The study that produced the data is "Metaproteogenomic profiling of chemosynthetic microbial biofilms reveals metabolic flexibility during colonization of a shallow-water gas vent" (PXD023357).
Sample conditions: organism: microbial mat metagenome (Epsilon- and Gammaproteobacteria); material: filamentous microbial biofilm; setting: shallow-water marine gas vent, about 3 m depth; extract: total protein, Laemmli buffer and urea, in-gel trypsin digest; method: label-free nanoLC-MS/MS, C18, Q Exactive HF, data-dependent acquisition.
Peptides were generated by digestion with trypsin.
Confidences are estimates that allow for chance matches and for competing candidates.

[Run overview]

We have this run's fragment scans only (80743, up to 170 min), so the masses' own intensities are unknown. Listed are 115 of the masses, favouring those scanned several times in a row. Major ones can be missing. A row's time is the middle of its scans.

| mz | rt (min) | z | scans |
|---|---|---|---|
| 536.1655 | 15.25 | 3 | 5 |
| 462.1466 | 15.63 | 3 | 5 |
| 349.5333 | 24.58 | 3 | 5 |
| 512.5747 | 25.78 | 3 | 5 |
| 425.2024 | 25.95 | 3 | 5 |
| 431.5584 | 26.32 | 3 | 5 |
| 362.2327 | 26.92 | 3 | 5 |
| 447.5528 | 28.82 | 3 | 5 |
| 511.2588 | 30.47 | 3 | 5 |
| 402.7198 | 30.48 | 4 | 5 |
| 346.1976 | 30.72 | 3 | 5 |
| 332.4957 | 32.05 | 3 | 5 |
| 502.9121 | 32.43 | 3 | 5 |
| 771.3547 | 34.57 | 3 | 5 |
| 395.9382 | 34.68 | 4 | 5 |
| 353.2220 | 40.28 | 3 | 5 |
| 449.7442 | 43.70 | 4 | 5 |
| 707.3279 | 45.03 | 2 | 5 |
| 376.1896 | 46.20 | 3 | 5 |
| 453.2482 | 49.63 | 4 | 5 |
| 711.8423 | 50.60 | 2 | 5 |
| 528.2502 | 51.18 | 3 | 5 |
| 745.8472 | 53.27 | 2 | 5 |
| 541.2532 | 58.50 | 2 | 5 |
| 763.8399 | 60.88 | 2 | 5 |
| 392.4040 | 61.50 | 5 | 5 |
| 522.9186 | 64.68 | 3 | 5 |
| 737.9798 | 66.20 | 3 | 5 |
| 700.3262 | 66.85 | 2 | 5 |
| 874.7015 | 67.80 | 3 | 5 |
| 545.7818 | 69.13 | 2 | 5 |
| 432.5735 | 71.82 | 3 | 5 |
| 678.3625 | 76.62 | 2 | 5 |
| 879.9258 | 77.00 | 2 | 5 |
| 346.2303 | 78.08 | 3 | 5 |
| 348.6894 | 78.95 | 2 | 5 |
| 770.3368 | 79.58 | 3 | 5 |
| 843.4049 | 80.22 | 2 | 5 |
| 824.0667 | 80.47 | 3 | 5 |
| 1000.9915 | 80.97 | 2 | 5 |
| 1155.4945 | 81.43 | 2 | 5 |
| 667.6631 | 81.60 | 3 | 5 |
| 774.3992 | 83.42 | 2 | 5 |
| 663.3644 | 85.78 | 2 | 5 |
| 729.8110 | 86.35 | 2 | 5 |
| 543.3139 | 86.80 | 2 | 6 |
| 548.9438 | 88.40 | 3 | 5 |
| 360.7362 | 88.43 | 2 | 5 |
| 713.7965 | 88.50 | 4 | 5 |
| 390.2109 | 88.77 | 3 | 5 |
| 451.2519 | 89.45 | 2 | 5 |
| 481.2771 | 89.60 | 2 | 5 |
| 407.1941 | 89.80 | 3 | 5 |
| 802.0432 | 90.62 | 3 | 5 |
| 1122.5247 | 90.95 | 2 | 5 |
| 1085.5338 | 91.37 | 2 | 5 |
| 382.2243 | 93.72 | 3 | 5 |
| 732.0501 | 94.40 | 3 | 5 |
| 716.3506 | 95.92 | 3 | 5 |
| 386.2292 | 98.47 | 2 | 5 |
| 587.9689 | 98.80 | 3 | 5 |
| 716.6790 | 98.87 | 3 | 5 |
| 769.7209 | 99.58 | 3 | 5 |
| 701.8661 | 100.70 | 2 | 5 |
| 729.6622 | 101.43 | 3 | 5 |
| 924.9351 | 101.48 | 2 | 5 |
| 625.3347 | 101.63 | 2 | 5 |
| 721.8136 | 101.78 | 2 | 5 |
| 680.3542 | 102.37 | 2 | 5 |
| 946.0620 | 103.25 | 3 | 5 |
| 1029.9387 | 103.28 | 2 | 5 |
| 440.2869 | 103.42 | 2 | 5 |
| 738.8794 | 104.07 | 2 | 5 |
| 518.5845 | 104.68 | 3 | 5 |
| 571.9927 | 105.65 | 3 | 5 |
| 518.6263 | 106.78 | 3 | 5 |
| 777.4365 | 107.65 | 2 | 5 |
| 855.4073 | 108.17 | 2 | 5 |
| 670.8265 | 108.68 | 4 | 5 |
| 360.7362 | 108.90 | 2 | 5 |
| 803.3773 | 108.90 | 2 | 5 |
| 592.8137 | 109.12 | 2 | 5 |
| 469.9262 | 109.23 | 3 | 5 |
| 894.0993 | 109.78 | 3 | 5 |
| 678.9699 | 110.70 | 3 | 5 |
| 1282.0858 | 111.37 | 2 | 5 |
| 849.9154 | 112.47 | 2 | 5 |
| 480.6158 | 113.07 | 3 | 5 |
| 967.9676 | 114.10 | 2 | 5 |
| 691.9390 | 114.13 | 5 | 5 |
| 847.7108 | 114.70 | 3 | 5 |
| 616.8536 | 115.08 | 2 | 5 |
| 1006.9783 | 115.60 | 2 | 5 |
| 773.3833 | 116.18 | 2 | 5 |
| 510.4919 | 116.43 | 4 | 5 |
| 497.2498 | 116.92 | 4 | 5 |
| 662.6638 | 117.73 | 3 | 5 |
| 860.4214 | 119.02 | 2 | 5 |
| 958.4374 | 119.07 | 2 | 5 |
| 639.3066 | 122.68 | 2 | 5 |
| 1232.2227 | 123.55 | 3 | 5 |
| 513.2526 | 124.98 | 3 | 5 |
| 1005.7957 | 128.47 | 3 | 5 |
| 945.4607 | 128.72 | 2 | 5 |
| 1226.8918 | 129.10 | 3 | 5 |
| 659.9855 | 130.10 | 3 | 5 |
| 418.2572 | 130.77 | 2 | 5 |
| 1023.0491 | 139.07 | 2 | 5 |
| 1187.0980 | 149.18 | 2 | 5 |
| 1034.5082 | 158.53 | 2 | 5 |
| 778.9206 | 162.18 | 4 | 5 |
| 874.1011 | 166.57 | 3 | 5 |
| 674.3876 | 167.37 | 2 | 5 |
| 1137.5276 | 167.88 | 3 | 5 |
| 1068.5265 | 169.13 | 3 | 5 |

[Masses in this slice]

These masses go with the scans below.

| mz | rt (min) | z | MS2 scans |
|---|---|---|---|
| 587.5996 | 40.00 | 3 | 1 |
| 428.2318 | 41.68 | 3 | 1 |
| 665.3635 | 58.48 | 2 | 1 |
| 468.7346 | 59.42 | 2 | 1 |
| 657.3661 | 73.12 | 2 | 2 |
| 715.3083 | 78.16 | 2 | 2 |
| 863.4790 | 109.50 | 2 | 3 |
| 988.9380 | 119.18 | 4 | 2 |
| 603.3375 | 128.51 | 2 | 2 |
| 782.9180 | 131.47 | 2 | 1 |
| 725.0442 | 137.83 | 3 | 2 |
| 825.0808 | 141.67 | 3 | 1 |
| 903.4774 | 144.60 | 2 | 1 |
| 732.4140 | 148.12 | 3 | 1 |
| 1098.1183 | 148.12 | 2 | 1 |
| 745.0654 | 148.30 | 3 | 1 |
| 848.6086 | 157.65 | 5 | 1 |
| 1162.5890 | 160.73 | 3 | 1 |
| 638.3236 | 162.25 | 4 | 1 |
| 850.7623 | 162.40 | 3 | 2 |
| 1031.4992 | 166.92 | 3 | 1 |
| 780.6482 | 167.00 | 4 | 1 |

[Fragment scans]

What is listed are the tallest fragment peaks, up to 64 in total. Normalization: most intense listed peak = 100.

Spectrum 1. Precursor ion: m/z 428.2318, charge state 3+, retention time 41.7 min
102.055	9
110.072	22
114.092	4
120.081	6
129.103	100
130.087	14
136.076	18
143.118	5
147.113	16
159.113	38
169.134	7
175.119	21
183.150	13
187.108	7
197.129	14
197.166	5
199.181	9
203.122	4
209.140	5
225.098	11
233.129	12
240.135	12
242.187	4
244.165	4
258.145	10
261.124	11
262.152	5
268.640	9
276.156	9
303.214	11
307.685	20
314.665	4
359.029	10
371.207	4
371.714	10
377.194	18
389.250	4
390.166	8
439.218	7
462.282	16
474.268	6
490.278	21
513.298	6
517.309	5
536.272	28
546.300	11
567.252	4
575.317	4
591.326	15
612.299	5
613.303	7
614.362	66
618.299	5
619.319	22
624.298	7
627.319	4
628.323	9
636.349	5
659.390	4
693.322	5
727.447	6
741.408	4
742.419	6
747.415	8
Fragment assignments:
imm(E)	102.055
y1-18	129.103
y1-17	130.087
imm(Y)	136.076
y1	147.113
y2-18	258.145
y4(2+)	268.640
y2	276.156
b3	377.194
int(PYE)	390.166
y3	439.218
a4	462.282
b4	490.278
y4	536.272
a5	591.326
b5	619.319
b6	747.415
Proposed peptide: RYGIEKPYEK (prob. 99%)

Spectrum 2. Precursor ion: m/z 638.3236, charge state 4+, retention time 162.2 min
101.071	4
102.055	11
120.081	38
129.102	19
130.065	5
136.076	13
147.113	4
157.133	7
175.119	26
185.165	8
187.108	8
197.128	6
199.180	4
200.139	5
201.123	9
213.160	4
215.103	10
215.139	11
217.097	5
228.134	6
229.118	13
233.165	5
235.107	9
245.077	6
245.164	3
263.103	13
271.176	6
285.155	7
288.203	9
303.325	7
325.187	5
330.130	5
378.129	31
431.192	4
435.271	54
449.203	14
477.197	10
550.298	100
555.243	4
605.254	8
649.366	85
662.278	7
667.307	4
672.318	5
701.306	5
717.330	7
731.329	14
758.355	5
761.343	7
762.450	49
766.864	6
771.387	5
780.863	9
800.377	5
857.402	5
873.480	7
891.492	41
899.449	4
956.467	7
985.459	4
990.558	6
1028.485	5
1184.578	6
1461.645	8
Fragment assignments:
imm(Q)	101.071
imm(E)	102.055
imm(F)	120.081
y1	175.119
int(IV-28)	185.165
int(DV-28)	187.108
int(AK)	200.139
int(EV-28)	201.123
int(IV)	213.160
int(DV)	215.103
int(VQ)	228.134
int(EV)	229.118
a2	235.107
int(DE)	245.077
b2	263.103
y2-17	271.176
int(VQG)	285.155
y2	288.203
y5(2+)	325.187
int(DDV)	330.130
b3	378.129
y3	435.271
a4	449.203
b4	477.197
y4	550.298
b5	605.254
y5	649.366
b6	662.278
b13(2+)	731.329
b7	761.343
y6	762.450
b14(2+)	780.863
y7-18	873.480
y7	891.492
y8	990.558
b13	1461.645
Proposed peptide: FDDVQGVQEAKDEVVEIVDFLR (prob. 99%)

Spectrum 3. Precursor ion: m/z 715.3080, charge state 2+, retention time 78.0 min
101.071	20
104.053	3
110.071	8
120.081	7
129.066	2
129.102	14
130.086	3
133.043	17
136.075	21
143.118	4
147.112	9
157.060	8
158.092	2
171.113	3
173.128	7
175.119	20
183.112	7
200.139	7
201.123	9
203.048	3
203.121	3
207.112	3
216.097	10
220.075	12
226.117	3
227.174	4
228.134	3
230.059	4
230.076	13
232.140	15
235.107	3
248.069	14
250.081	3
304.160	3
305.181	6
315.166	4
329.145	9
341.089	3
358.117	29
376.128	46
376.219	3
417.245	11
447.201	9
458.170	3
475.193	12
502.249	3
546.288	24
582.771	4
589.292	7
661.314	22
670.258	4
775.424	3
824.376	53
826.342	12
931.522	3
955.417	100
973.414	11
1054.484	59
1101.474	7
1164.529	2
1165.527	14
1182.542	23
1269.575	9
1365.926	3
Fragment assignments:
imm(Q)	101.071
imm(M)	104.053
a1	133.043
imm(Y)	136.075
y1-17	158.092
y1	175.119
int(QV-28)	200.139
int(SQ)	216.097
a2	220.075
int(QV)	228.134
b2-18	230.059
b2	248.069
y2	304.160
int(SQV)	315.166
b3-18	358.117
b3	376.128
y3	417.245
a4	447.201
b4-17	458.170
b4	475.193
y4	546.288
y9-18(2+)	582.771
y5	661.314
y6	824.376
y7	955.417
y8	1054.484
y9-18	1164.529
y9-17	1165.527
y9	1182.542
y10	1269.575
Proposed peptide: C[+57.0215]SQVMYDELER (prob. 99%)

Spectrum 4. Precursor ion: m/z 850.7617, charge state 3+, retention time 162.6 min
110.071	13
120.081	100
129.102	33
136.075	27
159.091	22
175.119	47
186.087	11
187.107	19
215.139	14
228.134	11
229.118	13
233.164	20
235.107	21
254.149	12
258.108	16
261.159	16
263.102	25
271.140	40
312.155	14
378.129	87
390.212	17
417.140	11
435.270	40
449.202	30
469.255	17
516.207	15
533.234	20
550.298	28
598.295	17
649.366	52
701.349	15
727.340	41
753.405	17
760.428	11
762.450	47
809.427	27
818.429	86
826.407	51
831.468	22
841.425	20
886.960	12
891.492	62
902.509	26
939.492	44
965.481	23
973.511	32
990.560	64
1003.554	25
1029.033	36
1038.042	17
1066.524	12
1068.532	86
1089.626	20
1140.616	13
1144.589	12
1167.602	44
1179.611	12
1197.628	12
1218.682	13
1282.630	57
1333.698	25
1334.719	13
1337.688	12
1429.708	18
Same neutral mass as scan 2, at another charge and at about the same time. Recurring here: that scan's b3, y1, y3, y4, y5, y6, y7 and y8.
Fragment assignments:
imm(F)	120.081
y1	175.119
a2	235.107
b2	263.102
b3	378.129
y3	435.270
y4	550.298
y5	649.366
y6	762.450
y15-17(2+)	886.960
y7	891.492
y17(2+)	973.511
y8	990.560
y18-17(2+)	1029.033
y9	1089.626
y20(2+)	1144.589
y10	1218.682
y11	1333.698
Proposed peptide: FDDVQGVQEAKDEVVEIVDFLR (prob. 99%)

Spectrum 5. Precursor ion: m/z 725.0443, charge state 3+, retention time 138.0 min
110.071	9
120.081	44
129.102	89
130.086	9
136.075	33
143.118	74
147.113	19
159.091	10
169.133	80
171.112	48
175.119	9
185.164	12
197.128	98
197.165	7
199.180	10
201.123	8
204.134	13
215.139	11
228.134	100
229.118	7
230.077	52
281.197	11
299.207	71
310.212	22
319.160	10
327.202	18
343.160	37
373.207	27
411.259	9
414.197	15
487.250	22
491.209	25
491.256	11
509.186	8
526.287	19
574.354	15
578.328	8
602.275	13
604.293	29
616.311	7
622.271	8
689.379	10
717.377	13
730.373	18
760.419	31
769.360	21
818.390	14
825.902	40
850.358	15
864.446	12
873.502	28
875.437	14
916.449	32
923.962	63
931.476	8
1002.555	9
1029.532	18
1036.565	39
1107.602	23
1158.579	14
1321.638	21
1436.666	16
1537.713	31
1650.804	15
Fragment assignments:
y1-18	129.102
y1-17	130.086
imm(Y)	136.075
a2	143.118
y1	147.113
imm(W)	159.091
int(VP-28)	169.133
b2	171.112
int(VP)	197.128
int(IT)	215.139
b3	228.134
int(N[+0.9840]N)	230.077
a4	299.207
int(PVI)	310.212
b4	327.202
y3	373.207
int(PVIT)	411.259
y4	487.250
int(TDYE)	509.186
int(PVITD)	526.287
y5	602.275
y6	730.373
y12(2+)	769.360
y13(2+)	825.902
y14(2+)	875.437
y7	916.449
y15(2+)	923.962
y8	1029.532
y9	1158.579
y10	1321.638
y11	1436.666
y12	1537.713
y13	1650.804
Proposed peptide: GIGVPVITDYEIWKN[+0.9840]NPEK (prob. 95%)

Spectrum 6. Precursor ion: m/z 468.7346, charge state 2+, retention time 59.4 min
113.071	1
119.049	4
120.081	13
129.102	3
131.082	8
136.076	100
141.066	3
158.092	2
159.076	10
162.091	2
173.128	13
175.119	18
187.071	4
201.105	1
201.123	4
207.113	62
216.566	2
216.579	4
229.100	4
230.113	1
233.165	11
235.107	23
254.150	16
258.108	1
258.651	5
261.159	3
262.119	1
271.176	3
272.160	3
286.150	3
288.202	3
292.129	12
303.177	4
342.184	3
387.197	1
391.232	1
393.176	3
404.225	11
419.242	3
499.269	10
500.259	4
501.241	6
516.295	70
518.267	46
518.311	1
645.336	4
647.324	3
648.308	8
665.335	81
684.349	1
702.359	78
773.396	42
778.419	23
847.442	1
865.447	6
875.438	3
Fragment assignments:
imm(Y)	136.076
y1-17	158.092
int(GE-28)	159.076
y1	175.119
int(GE)	187.071
int(PM-28)	201.105
a2	207.113
int(PM)	229.100
b2	235.107
int(AGE)	258.108
y4(2+)	258.651
y2-17	271.176
y2	288.202
b3	292.129
int(PML)	342.184
y7(2+)	387.197
y3	419.242
y4-17	499.269
y4	516.295
y5	645.336
y6-18	684.349
y6	702.359
y7	773.396
Proposed peptide: YAGEPMLR (prob. 99%)

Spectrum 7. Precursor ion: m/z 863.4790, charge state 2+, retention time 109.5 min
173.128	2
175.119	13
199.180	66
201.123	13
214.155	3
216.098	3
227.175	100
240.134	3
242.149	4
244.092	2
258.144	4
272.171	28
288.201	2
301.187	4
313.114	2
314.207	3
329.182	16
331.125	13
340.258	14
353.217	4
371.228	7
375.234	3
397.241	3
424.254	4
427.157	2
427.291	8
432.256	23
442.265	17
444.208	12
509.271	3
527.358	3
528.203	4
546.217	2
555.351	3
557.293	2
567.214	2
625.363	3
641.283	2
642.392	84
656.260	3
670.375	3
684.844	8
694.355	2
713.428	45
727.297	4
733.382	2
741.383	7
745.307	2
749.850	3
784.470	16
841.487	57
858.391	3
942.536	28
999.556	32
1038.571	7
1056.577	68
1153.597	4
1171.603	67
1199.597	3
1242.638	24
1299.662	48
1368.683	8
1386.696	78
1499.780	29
Fragment assignments:
int(IS-28)	173.128
y1	175.119
a2	199.180
int(IS)	201.123
int(SGA)	216.098
b2	227.175
int(AAP)	240.134
int(GAD)	244.092
int(ISG)	258.144
y2	288.201
int(IIS)	314.207
int(ISGA)	329.182
int(SGAD)	331.125
b3	340.258
int(AAPI)	353.217
int(IISG)	371.228
y3	375.234
b4	427.291
y4	432.256
a6	527.358
b6	555.351
y6-17	625.363
y6	642.392
b7	670.375
y16-18(2+)	684.844
y7	713.428
y17-18(2+)	741.383
y8	784.470
y9	841.487
y10	942.536
y11	999.556
y12-18	1038.571
y12	1056.577
y13-18	1153.597
y13	1171.603
y14	1242.638
y15	1299.662
y16-18	1368.683
y16	1386.696
y17	1499.780
Proposed peptide: IIISGADGGTGAAPIGSIR (prob. 99%)

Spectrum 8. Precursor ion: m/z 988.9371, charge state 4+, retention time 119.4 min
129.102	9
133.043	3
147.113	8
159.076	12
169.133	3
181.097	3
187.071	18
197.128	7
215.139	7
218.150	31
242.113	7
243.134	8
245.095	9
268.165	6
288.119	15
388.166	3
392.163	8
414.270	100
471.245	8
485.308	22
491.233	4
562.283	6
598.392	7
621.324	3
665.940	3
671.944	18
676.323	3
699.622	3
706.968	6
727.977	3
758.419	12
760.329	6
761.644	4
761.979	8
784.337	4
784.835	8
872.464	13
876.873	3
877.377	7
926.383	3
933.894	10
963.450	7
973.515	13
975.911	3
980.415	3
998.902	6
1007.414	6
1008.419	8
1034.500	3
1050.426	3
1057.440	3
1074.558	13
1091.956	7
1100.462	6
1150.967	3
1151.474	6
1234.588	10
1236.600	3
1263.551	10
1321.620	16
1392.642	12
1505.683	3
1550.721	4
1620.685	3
Fragment assignments: no assignments
Proposed peptide: none found

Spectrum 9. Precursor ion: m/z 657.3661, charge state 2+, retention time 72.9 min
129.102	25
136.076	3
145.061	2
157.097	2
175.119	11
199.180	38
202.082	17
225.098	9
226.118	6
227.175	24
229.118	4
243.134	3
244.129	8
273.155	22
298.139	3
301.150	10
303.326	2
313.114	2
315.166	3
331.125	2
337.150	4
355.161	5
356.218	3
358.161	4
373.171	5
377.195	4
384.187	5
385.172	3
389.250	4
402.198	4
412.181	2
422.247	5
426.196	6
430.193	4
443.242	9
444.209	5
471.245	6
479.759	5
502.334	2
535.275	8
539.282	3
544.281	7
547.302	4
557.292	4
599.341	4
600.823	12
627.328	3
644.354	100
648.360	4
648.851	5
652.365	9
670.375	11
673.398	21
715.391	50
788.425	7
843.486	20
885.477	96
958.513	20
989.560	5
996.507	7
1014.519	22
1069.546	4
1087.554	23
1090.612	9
Fragment assignments:
y1	175.119
a2	199.180
int(APG)	226.118
b2	227.175
int(LE)	243.134
int(DK)	244.129
int(DKA)	315.166
int(EDK-18)	355.161
b3	356.218
int(LED)	358.161
int(EDK)	373.171
y3	377.195
y8(2+)	422.247
int(EDKA)	444.209
b4	471.245
y9(2+)	479.759
y10-18(2+)	535.275
y10(2+)	544.281
y5	547.302
b5	599.341
y11(2+)	600.823
y6-17	627.328
y6	644.354
precursor-18(2+)	648.360
precursor-17(2+)	648.851
b6-18	652.365
b6	670.375
y7	715.391
y8	843.486
y9	958.513
y10-18	1069.546
y10	1087.554
Proposed peptide: LLEDKAPGIMAR (prob. 99%)

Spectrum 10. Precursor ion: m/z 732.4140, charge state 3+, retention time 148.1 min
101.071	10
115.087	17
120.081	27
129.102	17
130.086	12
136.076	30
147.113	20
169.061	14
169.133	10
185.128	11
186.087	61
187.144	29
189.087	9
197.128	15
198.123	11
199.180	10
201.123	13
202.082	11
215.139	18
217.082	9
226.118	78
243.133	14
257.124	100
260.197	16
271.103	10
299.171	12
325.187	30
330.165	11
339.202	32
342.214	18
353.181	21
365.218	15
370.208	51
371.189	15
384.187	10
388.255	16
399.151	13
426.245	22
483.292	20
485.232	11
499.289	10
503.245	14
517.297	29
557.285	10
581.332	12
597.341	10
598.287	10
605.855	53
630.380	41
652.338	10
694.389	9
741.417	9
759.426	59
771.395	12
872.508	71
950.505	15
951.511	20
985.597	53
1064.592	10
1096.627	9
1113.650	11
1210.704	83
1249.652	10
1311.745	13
Fragment assignments:
imm(Q)	101.071
y1-18	129.102
y1-17	130.086
y1	147.113
b2-17	169.061
int(AL)	185.128
b2	186.087
int(LT-28)	187.144
int(LT-18)	197.128
int(PQ-28)	198.123
int(IS)	201.123
int(SN)	202.082
int(LT)	215.139
int(PQ)	226.118
int(LE)	243.133
b3	257.124
y2	260.197
int(NAL)	299.171
int(PQL)	339.202
a4	342.214
b4-17	353.181
b4	370.208
int(LEQ)	371.189
y3	388.255
b5	483.292
y4-18	499.289
y4	517.297
int(PQLLE)	581.332
y10-17(2+)	597.341
y10(2+)	605.855
y5	630.380
y6-18	741.417
y6	759.426
b8	771.395
y7	872.508
y8	985.597
y9-17	1096.627
y9	1113.650
y10	1210.704
y11	1311.745
Proposed peptide: ANALISNSLTPQLLELEQIK (prob. 99%)

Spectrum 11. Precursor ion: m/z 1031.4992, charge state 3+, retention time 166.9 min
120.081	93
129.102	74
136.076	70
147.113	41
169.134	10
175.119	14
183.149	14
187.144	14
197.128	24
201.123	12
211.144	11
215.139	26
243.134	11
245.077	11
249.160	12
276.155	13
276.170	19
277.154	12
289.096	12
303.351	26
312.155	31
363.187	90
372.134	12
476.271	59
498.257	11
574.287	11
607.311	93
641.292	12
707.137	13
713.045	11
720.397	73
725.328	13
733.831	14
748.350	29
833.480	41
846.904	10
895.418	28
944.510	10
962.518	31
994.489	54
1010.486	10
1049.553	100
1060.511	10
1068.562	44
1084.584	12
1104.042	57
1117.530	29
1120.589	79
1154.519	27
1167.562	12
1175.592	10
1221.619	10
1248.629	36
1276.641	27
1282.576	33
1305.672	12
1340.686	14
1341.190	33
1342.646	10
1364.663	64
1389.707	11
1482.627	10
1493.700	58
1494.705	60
Fragment assignments:
imm(F)	120.081
y1-18	129.102
y1	147.113
y2	276.155
b2	276.170
int(C[+57.0215]GA)	289.096
y3	363.187
y4	476.271
y5	607.311
y6	720.397
y7	833.480
y8-18	944.510
y8	962.518
y9	1049.553
Proposed peptide: FKIEGDFVC[+57.0215]GATTIENEESELLMLSEK at M+3 (prob. 90%)

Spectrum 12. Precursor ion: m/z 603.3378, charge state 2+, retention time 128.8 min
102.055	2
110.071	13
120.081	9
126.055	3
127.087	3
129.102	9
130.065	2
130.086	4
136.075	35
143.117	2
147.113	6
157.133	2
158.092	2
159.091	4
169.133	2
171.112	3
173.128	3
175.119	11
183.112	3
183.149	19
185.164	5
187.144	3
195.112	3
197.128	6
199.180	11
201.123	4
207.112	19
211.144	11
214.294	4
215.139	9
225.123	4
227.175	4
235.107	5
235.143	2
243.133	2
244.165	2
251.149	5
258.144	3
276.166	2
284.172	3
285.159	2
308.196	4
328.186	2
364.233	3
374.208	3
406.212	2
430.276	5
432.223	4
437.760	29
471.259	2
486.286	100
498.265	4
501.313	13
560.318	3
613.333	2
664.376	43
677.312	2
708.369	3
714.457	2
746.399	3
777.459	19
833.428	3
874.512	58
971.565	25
Fragment assignments:
imm(Y)	136.075
y1-17	158.092
y1	175.119
int(PI-28)	183.149
int(PP)	195.112
a2	207.112
int(PI)	211.144
b2	235.107
int(PPI)	308.196
int(PIY)	374.208
y4	430.276
y8(2+)	437.760
int(YPPI)	471.259
y9(2+)	486.286
y5	501.313
int(PPIYAA)	613.333
y6	664.376
y7	777.459
y8	874.512
y9	971.565
Proposed peptide: AYPPIYAALAR (prob. 99%)

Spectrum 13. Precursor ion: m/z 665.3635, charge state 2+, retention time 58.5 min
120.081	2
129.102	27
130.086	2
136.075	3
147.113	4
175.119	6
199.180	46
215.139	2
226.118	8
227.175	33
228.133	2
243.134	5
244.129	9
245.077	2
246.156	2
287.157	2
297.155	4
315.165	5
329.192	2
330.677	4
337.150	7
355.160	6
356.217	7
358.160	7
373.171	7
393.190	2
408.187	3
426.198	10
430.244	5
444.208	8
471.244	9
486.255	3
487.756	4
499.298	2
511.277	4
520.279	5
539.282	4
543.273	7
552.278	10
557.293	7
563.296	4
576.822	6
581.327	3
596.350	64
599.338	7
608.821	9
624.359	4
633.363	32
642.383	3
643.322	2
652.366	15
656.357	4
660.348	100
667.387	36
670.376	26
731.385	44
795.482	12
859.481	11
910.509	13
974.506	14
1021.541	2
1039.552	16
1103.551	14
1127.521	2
Compared with scan 9, this peptide measures about 15.99 Da heavier. Shared peaks include that scan's b2, b3, b4, b5, b6 and y1. Moved by the same mass: scan 9's y3 to 393.190, y5 to 563.296, y6 to 660.348, y7 to 731.385, y8 to 859.481.
Fragment assignments:
y1	175.119
a2	199.180
int(LE-28)	215.139
int(APG)	226.118
b2	227.175
int(LE)	243.134
int(DK)	244.129
int(ED)	245.077
y2	246.156
int(DKA)	315.165
y3-64	329.192
y6(2+)	330.677
int(EDK-18)	355.160
b3	356.217
int(LED)	358.160
int(EDK)	373.171
y3	393.190
y8(2+)	430.244
int(EDKA)	444.208
b4	471.244
int(LEDK)	486.255
y9(2+)	487.756
y5-64	499.298
y10-64(2+)	520.279
y10-18(2+)	543.273
y10(2+)	552.278
y5	563.296
y11-64(2+)	576.822
b5-18	581.327
y6-64	596.350
b5	599.338
y11(2+)	608.821
precursor-64(2+)	633.363
a6	642.383
y6-17	643.322
b6-18	652.366
precursor-18(2+)	656.357
y6	660.348
y7-64	667.387
b6	670.376
y7	731.385
y8-64	795.482
y8	859.481
y9-64	910.509
y9	974.506
y10-64	1039.552
y10	1103.551
Proposed peptide: LLEDKAPGIM[+15.9949]AR (prob. 99%)

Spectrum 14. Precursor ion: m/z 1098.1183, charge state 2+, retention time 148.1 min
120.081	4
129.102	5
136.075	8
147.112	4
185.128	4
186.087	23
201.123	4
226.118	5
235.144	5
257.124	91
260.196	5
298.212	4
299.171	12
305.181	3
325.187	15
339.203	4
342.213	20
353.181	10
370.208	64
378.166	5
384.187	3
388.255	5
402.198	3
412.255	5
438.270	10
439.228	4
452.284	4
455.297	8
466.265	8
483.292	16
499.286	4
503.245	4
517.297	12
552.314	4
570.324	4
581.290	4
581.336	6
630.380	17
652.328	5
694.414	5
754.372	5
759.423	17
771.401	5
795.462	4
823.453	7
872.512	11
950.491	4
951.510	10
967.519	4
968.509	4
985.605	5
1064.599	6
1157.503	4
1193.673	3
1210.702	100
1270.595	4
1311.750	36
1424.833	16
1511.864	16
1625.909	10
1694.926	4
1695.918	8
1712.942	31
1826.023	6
The same neutral mass as scan 10, in a different charge state and at about the same time. Recurring here: scan 10's y2, y3, y4, y5, y6, y7, y10 and y11.
Fragment assignments:
y1-18	129.102
y1	147.112
int(AL)	185.128
b2	186.087
int(IS)	201.123
int(PQ)	226.118
b3	257.124
y2	260.196
int(ALI)	298.212
int(NAL)	299.171
int(PQL)	339.203
a4	342.213
b4-17	353.181
b4	370.208
y3	388.255
int(ISNS)	402.198
int(NALI)	412.255
int(PQLL)	452.284
a5	455.297
b5-17	466.265
b5	483.292
y4-18	499.286
y4	517.297
b6-18	552.314
b6	570.324
y5	630.380
int(PQLLEL)	694.414
b8-17	754.372
y6	759.423
b8	771.401
y7	872.512
b10-18	967.519
b10-17	968.509
y10-17	1193.673
y10	1210.702
y11	1311.750
y12	1424.833
y13	1511.864
y14	1625.909
y15-18	1694.926
y15-17	1695.918
y15	1712.942
y16	1826.023
Proposed peptide: ANALISNSLTPQLLELEQIK (prob. 99%)

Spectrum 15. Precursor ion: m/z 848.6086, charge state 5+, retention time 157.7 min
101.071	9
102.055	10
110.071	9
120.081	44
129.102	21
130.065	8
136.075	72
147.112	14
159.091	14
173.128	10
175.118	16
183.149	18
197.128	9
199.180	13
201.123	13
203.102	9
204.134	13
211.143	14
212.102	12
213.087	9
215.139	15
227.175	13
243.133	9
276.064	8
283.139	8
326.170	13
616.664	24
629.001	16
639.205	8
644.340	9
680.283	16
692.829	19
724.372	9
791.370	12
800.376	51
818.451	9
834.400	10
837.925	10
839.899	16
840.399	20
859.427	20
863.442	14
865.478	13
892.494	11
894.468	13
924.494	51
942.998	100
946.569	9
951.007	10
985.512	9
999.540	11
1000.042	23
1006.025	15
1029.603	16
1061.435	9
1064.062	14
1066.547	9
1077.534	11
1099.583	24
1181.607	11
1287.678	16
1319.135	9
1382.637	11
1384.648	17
Fragment assignments:
imm(Q)	101.071
imm(E)	102.055
imm(H)	110.071
imm(F)	120.081
imm(Y)	136.075
y1	175.118
int(VPE)	326.170
y17(3+)	629.001
b12-18(2+)	680.283
y8	859.427
y16(2+)	894.468
y17(2+)	942.998
b9	1061.435
y19(2+)	1064.062
y20(2+)	1099.583
Proposed peptide: FTTSHPNEM[+15.9949]TQSLIDC[+57.0215]YAE[+14.0157]VPELVSHLHLPIQSGSDR (prob. 30%); or something else (prob. 70%)

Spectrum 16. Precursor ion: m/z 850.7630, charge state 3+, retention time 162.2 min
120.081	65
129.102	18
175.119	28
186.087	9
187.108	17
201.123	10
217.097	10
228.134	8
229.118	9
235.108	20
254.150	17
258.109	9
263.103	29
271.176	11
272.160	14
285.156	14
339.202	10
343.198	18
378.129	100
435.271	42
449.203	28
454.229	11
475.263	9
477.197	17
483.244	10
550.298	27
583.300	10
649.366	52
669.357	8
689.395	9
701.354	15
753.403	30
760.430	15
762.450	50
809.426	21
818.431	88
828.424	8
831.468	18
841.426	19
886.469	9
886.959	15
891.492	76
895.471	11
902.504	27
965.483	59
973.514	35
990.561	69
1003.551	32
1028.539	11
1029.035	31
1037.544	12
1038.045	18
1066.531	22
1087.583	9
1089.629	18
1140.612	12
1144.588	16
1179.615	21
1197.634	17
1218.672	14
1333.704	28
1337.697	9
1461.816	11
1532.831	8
Same neutral mass as scan 2, in a different charge state and at about the same time. Recurring here: scan 2's b4, y1, y3, y4, y5, y6, y7 and y8.
Fragment assignments:
imm(F)	120.081
y1	175.119
int(QG)	186.087
int(EV-28)	201.123
int(VQ)	228.134
int(EV)	229.118
a2	235.108
int(QE)	258.109
b2	263.103
y2-17	271.176
int(VQG)	285.156
b3	378.129
y3	435.271
a4	449.203
b4	477.197
y4	550.298
y5	649.366
y6	762.450
y15-18(2+)	886.469
y15-17(2+)	886.959
y7	891.492
y15(2+)	895.471
y17(2+)	973.514
y8	990.561
y18-18(2+)	1028.539
y18-17(2+)	1029.035
y18(2+)	1037.544
y18(2+) isotope	1038.045
y9	1089.629
y20(2+)	1144.588
y10	1218.672
y11	1333.704
y13	1532.831
Proposed peptide: FDDVQGVQEAKDEVVEIVDFLR (prob. 99%)

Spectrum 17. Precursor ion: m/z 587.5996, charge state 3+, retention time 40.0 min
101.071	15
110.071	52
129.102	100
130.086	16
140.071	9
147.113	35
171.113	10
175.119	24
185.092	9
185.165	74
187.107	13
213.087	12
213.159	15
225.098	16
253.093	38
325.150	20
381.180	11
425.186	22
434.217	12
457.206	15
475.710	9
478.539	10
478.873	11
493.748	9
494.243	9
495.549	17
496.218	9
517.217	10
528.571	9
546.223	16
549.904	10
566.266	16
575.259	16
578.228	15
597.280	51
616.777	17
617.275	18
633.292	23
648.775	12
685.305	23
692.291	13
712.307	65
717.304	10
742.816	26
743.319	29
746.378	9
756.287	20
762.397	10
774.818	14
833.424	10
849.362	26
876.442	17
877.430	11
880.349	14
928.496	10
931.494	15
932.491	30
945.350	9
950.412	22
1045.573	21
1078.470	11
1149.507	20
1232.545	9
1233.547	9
Fragment assignments:
imm(Q)	101.071
imm(H)	110.071
y1	175.119
a2	185.165
b2	213.159
y6(2+)	425.186
y3	434.217
y7(2+)	475.710
y11(3+)	478.539
y11(3+) isotope	478.873
y13(3+)	549.904
precursor-64(3+)	566.266
y9(2+)	575.259
y4	597.280
y10-64(2+)	616.777
y10-64(2+) isotope	617.275
y10(2+)	648.775
y11-64(2+)	685.305
y5	712.307
y11(2+)	717.304
y12-64(2+)	742.816
y12-64(2+) isotope	743.319
y12(2+)	774.818
y6	849.362
y7	950.412
y8	1078.470
y9	1149.507
y10-64	1232.545
y10-64 isotope	1233.547
Proposed peptide: IVDHM[+15.9949]AQTHDYVC[+57.0215]R (prob. 99%)

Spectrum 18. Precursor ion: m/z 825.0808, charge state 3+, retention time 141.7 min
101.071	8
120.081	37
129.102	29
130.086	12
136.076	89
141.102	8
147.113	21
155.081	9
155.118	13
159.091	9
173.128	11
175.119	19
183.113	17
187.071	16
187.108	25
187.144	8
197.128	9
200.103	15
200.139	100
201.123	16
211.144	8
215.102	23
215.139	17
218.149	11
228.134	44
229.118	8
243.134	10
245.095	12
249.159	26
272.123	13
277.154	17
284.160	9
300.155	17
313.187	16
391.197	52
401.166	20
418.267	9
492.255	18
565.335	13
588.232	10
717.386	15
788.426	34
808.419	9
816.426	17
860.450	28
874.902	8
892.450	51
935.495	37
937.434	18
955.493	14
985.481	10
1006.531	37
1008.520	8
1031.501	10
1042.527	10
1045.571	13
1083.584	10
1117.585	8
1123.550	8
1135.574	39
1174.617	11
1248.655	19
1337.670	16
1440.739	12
Fragment assignments:
imm(Q)	101.071
imm(F)	120.081
y1-18	129.102
y1-17	130.086
imm(Y)	136.076
y1	147.113
int(AN[+0.9840])	187.071
a2	200.139
y2-17	201.123
y2	218.149
b2	228.134
int(VE)	229.118
int(PM[+15.9949])	245.095
int(LY-28)	249.159
int(LY)	277.154
int(LAN[+0.9840])	300.155
b3	391.197
y4	418.267
y5	565.335
int(PM[+15.9949]VED)	588.232
y7	808.419
y15-64(2+)	860.450
y15(2+)	892.450
y8	955.493
y17(2+)	985.481
y9	1083.584
y19(2+)	1123.550
y12	1440.739
Proposed peptide: NLYLAN[+0.9840]PM[+15.9949]VEDLKFQDFSLAK (prob. 95%)

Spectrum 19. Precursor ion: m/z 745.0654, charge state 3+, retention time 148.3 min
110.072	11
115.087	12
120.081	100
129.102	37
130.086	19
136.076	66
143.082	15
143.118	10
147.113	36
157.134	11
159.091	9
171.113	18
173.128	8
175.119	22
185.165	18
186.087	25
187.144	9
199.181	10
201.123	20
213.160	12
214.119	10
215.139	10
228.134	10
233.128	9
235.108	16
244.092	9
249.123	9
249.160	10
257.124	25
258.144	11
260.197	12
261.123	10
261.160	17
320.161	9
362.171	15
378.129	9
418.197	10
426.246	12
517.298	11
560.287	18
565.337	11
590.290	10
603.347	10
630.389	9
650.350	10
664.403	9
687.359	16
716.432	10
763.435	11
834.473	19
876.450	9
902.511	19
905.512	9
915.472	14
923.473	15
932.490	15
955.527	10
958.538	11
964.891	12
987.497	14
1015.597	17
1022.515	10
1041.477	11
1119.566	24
Fragment assignments:
y1-18	129.102
y1-17	130.086
y1	147.113
b2	186.087
b3	257.124
y2	260.197
y4	517.298
y16(2+)	932.490
Proposed peptide: ANALISNSLTPQLLELEQIK + a potassium ion in place of a proton (+37.956 Da) (site open) (prob. 40%); or something else (prob. 60%)

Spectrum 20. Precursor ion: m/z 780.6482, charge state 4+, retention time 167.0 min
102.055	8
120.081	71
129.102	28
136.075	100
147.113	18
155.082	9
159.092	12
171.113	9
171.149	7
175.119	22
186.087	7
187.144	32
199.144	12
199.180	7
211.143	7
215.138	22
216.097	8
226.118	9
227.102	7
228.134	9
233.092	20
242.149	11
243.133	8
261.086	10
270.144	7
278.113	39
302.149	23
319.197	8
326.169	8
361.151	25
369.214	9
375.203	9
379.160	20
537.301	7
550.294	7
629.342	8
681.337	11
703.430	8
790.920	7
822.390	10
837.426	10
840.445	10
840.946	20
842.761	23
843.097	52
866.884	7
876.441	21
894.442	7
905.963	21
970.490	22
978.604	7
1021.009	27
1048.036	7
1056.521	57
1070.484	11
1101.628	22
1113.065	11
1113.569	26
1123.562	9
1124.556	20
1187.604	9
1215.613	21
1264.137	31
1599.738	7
Fragment assignments:
imm(E)	102.055
imm(F)	120.081
y1-18	129.102
imm(Y)	136.075
y1	147.113
int(PG)	155.082
int(TI-28)	187.144
int(TI)	215.138
int(NT)	216.097
b2-17	261.086
b2	278.113
int(PGF)	302.149
y3	319.197
b3-18	361.151
int(ITPG)	369.214
b3	379.160
y5	537.301
y15(2+)	840.445
y15(2+) isotope	840.946
y23(3+)	842.761
y23(3+) isotope	843.097
y24(3+)	876.441
b8	894.442
y16(2+)	905.963
y17(2+)	970.490
y18(2+)	1021.009
y19(2+)	1056.521
y20(2+)	1113.065
y20(2+) isotope	1113.569
y10	1123.562
y10 isotope	1124.556
Proposed peptide: YNTITPGFIATEMTDVLKDEVKDAFTAK at M+1 (prob. 99%)

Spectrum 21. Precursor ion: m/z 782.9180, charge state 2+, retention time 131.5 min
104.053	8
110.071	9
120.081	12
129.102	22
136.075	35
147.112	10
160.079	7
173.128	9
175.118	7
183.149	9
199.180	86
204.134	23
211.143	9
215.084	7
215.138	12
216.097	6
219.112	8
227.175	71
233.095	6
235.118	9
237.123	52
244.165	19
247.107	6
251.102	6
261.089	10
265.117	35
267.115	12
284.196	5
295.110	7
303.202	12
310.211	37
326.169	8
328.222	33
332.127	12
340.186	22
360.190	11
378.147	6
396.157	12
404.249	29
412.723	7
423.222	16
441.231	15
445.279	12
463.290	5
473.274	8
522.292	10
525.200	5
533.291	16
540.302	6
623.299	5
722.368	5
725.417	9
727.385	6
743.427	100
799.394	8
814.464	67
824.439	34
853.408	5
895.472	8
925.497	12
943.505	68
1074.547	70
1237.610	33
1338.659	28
Fragment assignments:
imm(M)	104.053
y1-18	129.102
imm(Y)	136.075
y1	147.112
int(PL-28)	183.149
a2	199.180
y2	204.134
int(PL)	211.143
int(LT)	215.138
b2	227.175
int(ME-28)	233.095
int(TY-28)	237.123
int(TY-18)	247.107
int(ME)	261.089
int(TY)	265.117
int(YM-28)	267.115
int(YM)	295.110
y3	303.202
b3-18	310.211
b3	328.222
int(MEA)	332.127
int(PLE)	340.186
int(TYM-18)	378.147
int(TYM)	396.157
y4	404.249
int(PLET)	441.231
b4-18	473.274
int(TYME)	525.200
y5	533.291
int(PLETV)	540.302
y7-18	725.417
y7	743.427
y8	814.464
y9-18	925.497
y9	943.505
y10	1074.547
y11	1237.610
y12	1338.659
Proposed peptide: LLTYMEAPLETVGK (prob. 99%)

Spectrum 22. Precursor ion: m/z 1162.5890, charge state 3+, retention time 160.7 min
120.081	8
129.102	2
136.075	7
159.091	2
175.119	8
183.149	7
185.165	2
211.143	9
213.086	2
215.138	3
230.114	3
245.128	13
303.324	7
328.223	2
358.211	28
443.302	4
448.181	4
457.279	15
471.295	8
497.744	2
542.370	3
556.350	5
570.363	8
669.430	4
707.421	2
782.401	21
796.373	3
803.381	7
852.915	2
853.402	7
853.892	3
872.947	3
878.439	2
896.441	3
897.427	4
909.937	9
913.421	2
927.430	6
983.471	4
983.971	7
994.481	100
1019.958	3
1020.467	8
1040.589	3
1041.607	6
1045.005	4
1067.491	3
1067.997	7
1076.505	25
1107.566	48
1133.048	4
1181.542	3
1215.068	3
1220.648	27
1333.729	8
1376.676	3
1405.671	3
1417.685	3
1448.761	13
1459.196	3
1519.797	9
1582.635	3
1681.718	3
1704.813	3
Fragment assignments:
imm(F)	120.081
imm(Y)	136.075
y1	175.119
a2	183.149
b2	211.143
int(PD)	213.086
int(PF)	245.128
b3	358.211
a4	443.302
int(PFIV)	457.279
b4	471.295
y8(2+)	497.744
a5	542.370
int(PFIVV)	556.350
b5	570.363
b6	669.430
y6	782.401
y7	897.427
y8	994.481
b19-18(2+)	1067.491
b19-17(2+)	1067.997
b19(2+)	1076.505
y9	1107.566
b20(2+)	1133.048
y10	1220.648
y11	1333.729
y12	1448.761
Proposed peptide: IPFIVVSDAYHSEMVNFSDLIIPDTTYLER at M+1 (prob. 90%)

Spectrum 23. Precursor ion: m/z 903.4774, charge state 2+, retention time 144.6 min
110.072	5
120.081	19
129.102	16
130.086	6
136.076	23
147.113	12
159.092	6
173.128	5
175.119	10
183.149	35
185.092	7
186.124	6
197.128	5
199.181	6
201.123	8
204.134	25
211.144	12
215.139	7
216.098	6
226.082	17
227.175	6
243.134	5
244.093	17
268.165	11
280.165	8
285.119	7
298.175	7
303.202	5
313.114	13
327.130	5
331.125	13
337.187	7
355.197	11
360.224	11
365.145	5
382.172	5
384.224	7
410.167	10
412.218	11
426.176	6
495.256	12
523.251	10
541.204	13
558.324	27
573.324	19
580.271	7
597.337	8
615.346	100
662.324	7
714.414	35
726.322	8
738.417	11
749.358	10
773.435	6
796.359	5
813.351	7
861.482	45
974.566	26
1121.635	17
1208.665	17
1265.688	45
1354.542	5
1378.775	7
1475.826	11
Fragment assignments:
imm(F)	120.081
y1-18	129.102
y1-17	130.086
y1	147.113
int(PI-28)	183.149
int(SP)	185.092
y2-18	186.124
y2	204.134
int(PI)	211.144
a2	216.098
b2-18	226.082
b2	244.093
int(PIG)	268.165
int(SPI-18)	280.165
int(SPI)	298.175
y3	303.202
b3-18	313.114
b3	331.125
int(SPIG)	355.197
y4	360.224
b4-18	410.167
int(NSPI)	412.218
b5-18	523.251
y6	558.324
b6-18	580.271
y7-18	597.337
y7	615.346
y8	714.414
y15(2+)	738.417
y9	861.482
y10	974.566
y11	1121.635
y12	1208.665
y13	1265.688
y14	1378.775
y15	1475.826
Proposed peptide: ENSPIGSFLFVGPTGVGK (prob. 99%)

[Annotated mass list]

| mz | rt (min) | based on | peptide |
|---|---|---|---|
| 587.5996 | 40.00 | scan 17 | IVDHM[+15.9949]AQTHDYVC[+57.0215]R |
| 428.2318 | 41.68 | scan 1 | RYGIEKPYEK |
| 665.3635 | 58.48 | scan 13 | LLEDKAPGIM[+15.9949]AR |
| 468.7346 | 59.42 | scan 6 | YAGEPMLR |
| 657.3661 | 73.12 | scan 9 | LLEDKAPGIMAR |
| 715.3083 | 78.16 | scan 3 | C[+57.0215]SQVMYDELER |
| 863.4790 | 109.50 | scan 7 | IIISGADGGTGAAPIGSIR |
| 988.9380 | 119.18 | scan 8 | not assigned |
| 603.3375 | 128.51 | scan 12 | AYPPIYAALAR |
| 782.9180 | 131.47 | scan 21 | LLTYMEAPLETVGK |
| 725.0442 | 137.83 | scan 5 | GIGVPVITDYEIWKN[+0.9840]NPEK |
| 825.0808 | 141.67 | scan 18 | NLYLAN[+0.9840]PM[+15.9949]VEDLKFQDFSLAK |
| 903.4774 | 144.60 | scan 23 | ENSPIGSFLFVGPTGVGK |
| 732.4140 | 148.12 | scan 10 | ANALISNSLTPQLLELEQIK |
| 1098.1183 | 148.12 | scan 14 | ANALISNSLTPQLLELEQIK |
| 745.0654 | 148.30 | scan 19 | ANALISNSLTPQLLELEQIK with a potassium ion in place of a proton (+37.956 Da); the site is not settled (only a guess) |
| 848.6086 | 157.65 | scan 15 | FTTSHPNEM[+15.9949]TQSLIDC[+57.0215]YAE[+14.0157]VPELVSHLHLPIQSGSDR (only a guess) |
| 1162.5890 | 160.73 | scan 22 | IPFIVVSDAYHSEMVNFSDLIIPDTTYLER at M+1 |
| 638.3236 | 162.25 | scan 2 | FDDVQGVQEAKDEVVEIVDFLR |
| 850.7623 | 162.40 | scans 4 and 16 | FDDVQGVQEAKDEVVEIVDFLR |
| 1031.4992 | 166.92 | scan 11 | FKIEGDFVC[+57.0215]GATTIENEESELLMLSEK at M+3 |
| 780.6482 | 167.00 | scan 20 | YNTITPGFIATEMTDVLKDEVKDAFTAK at M+1 |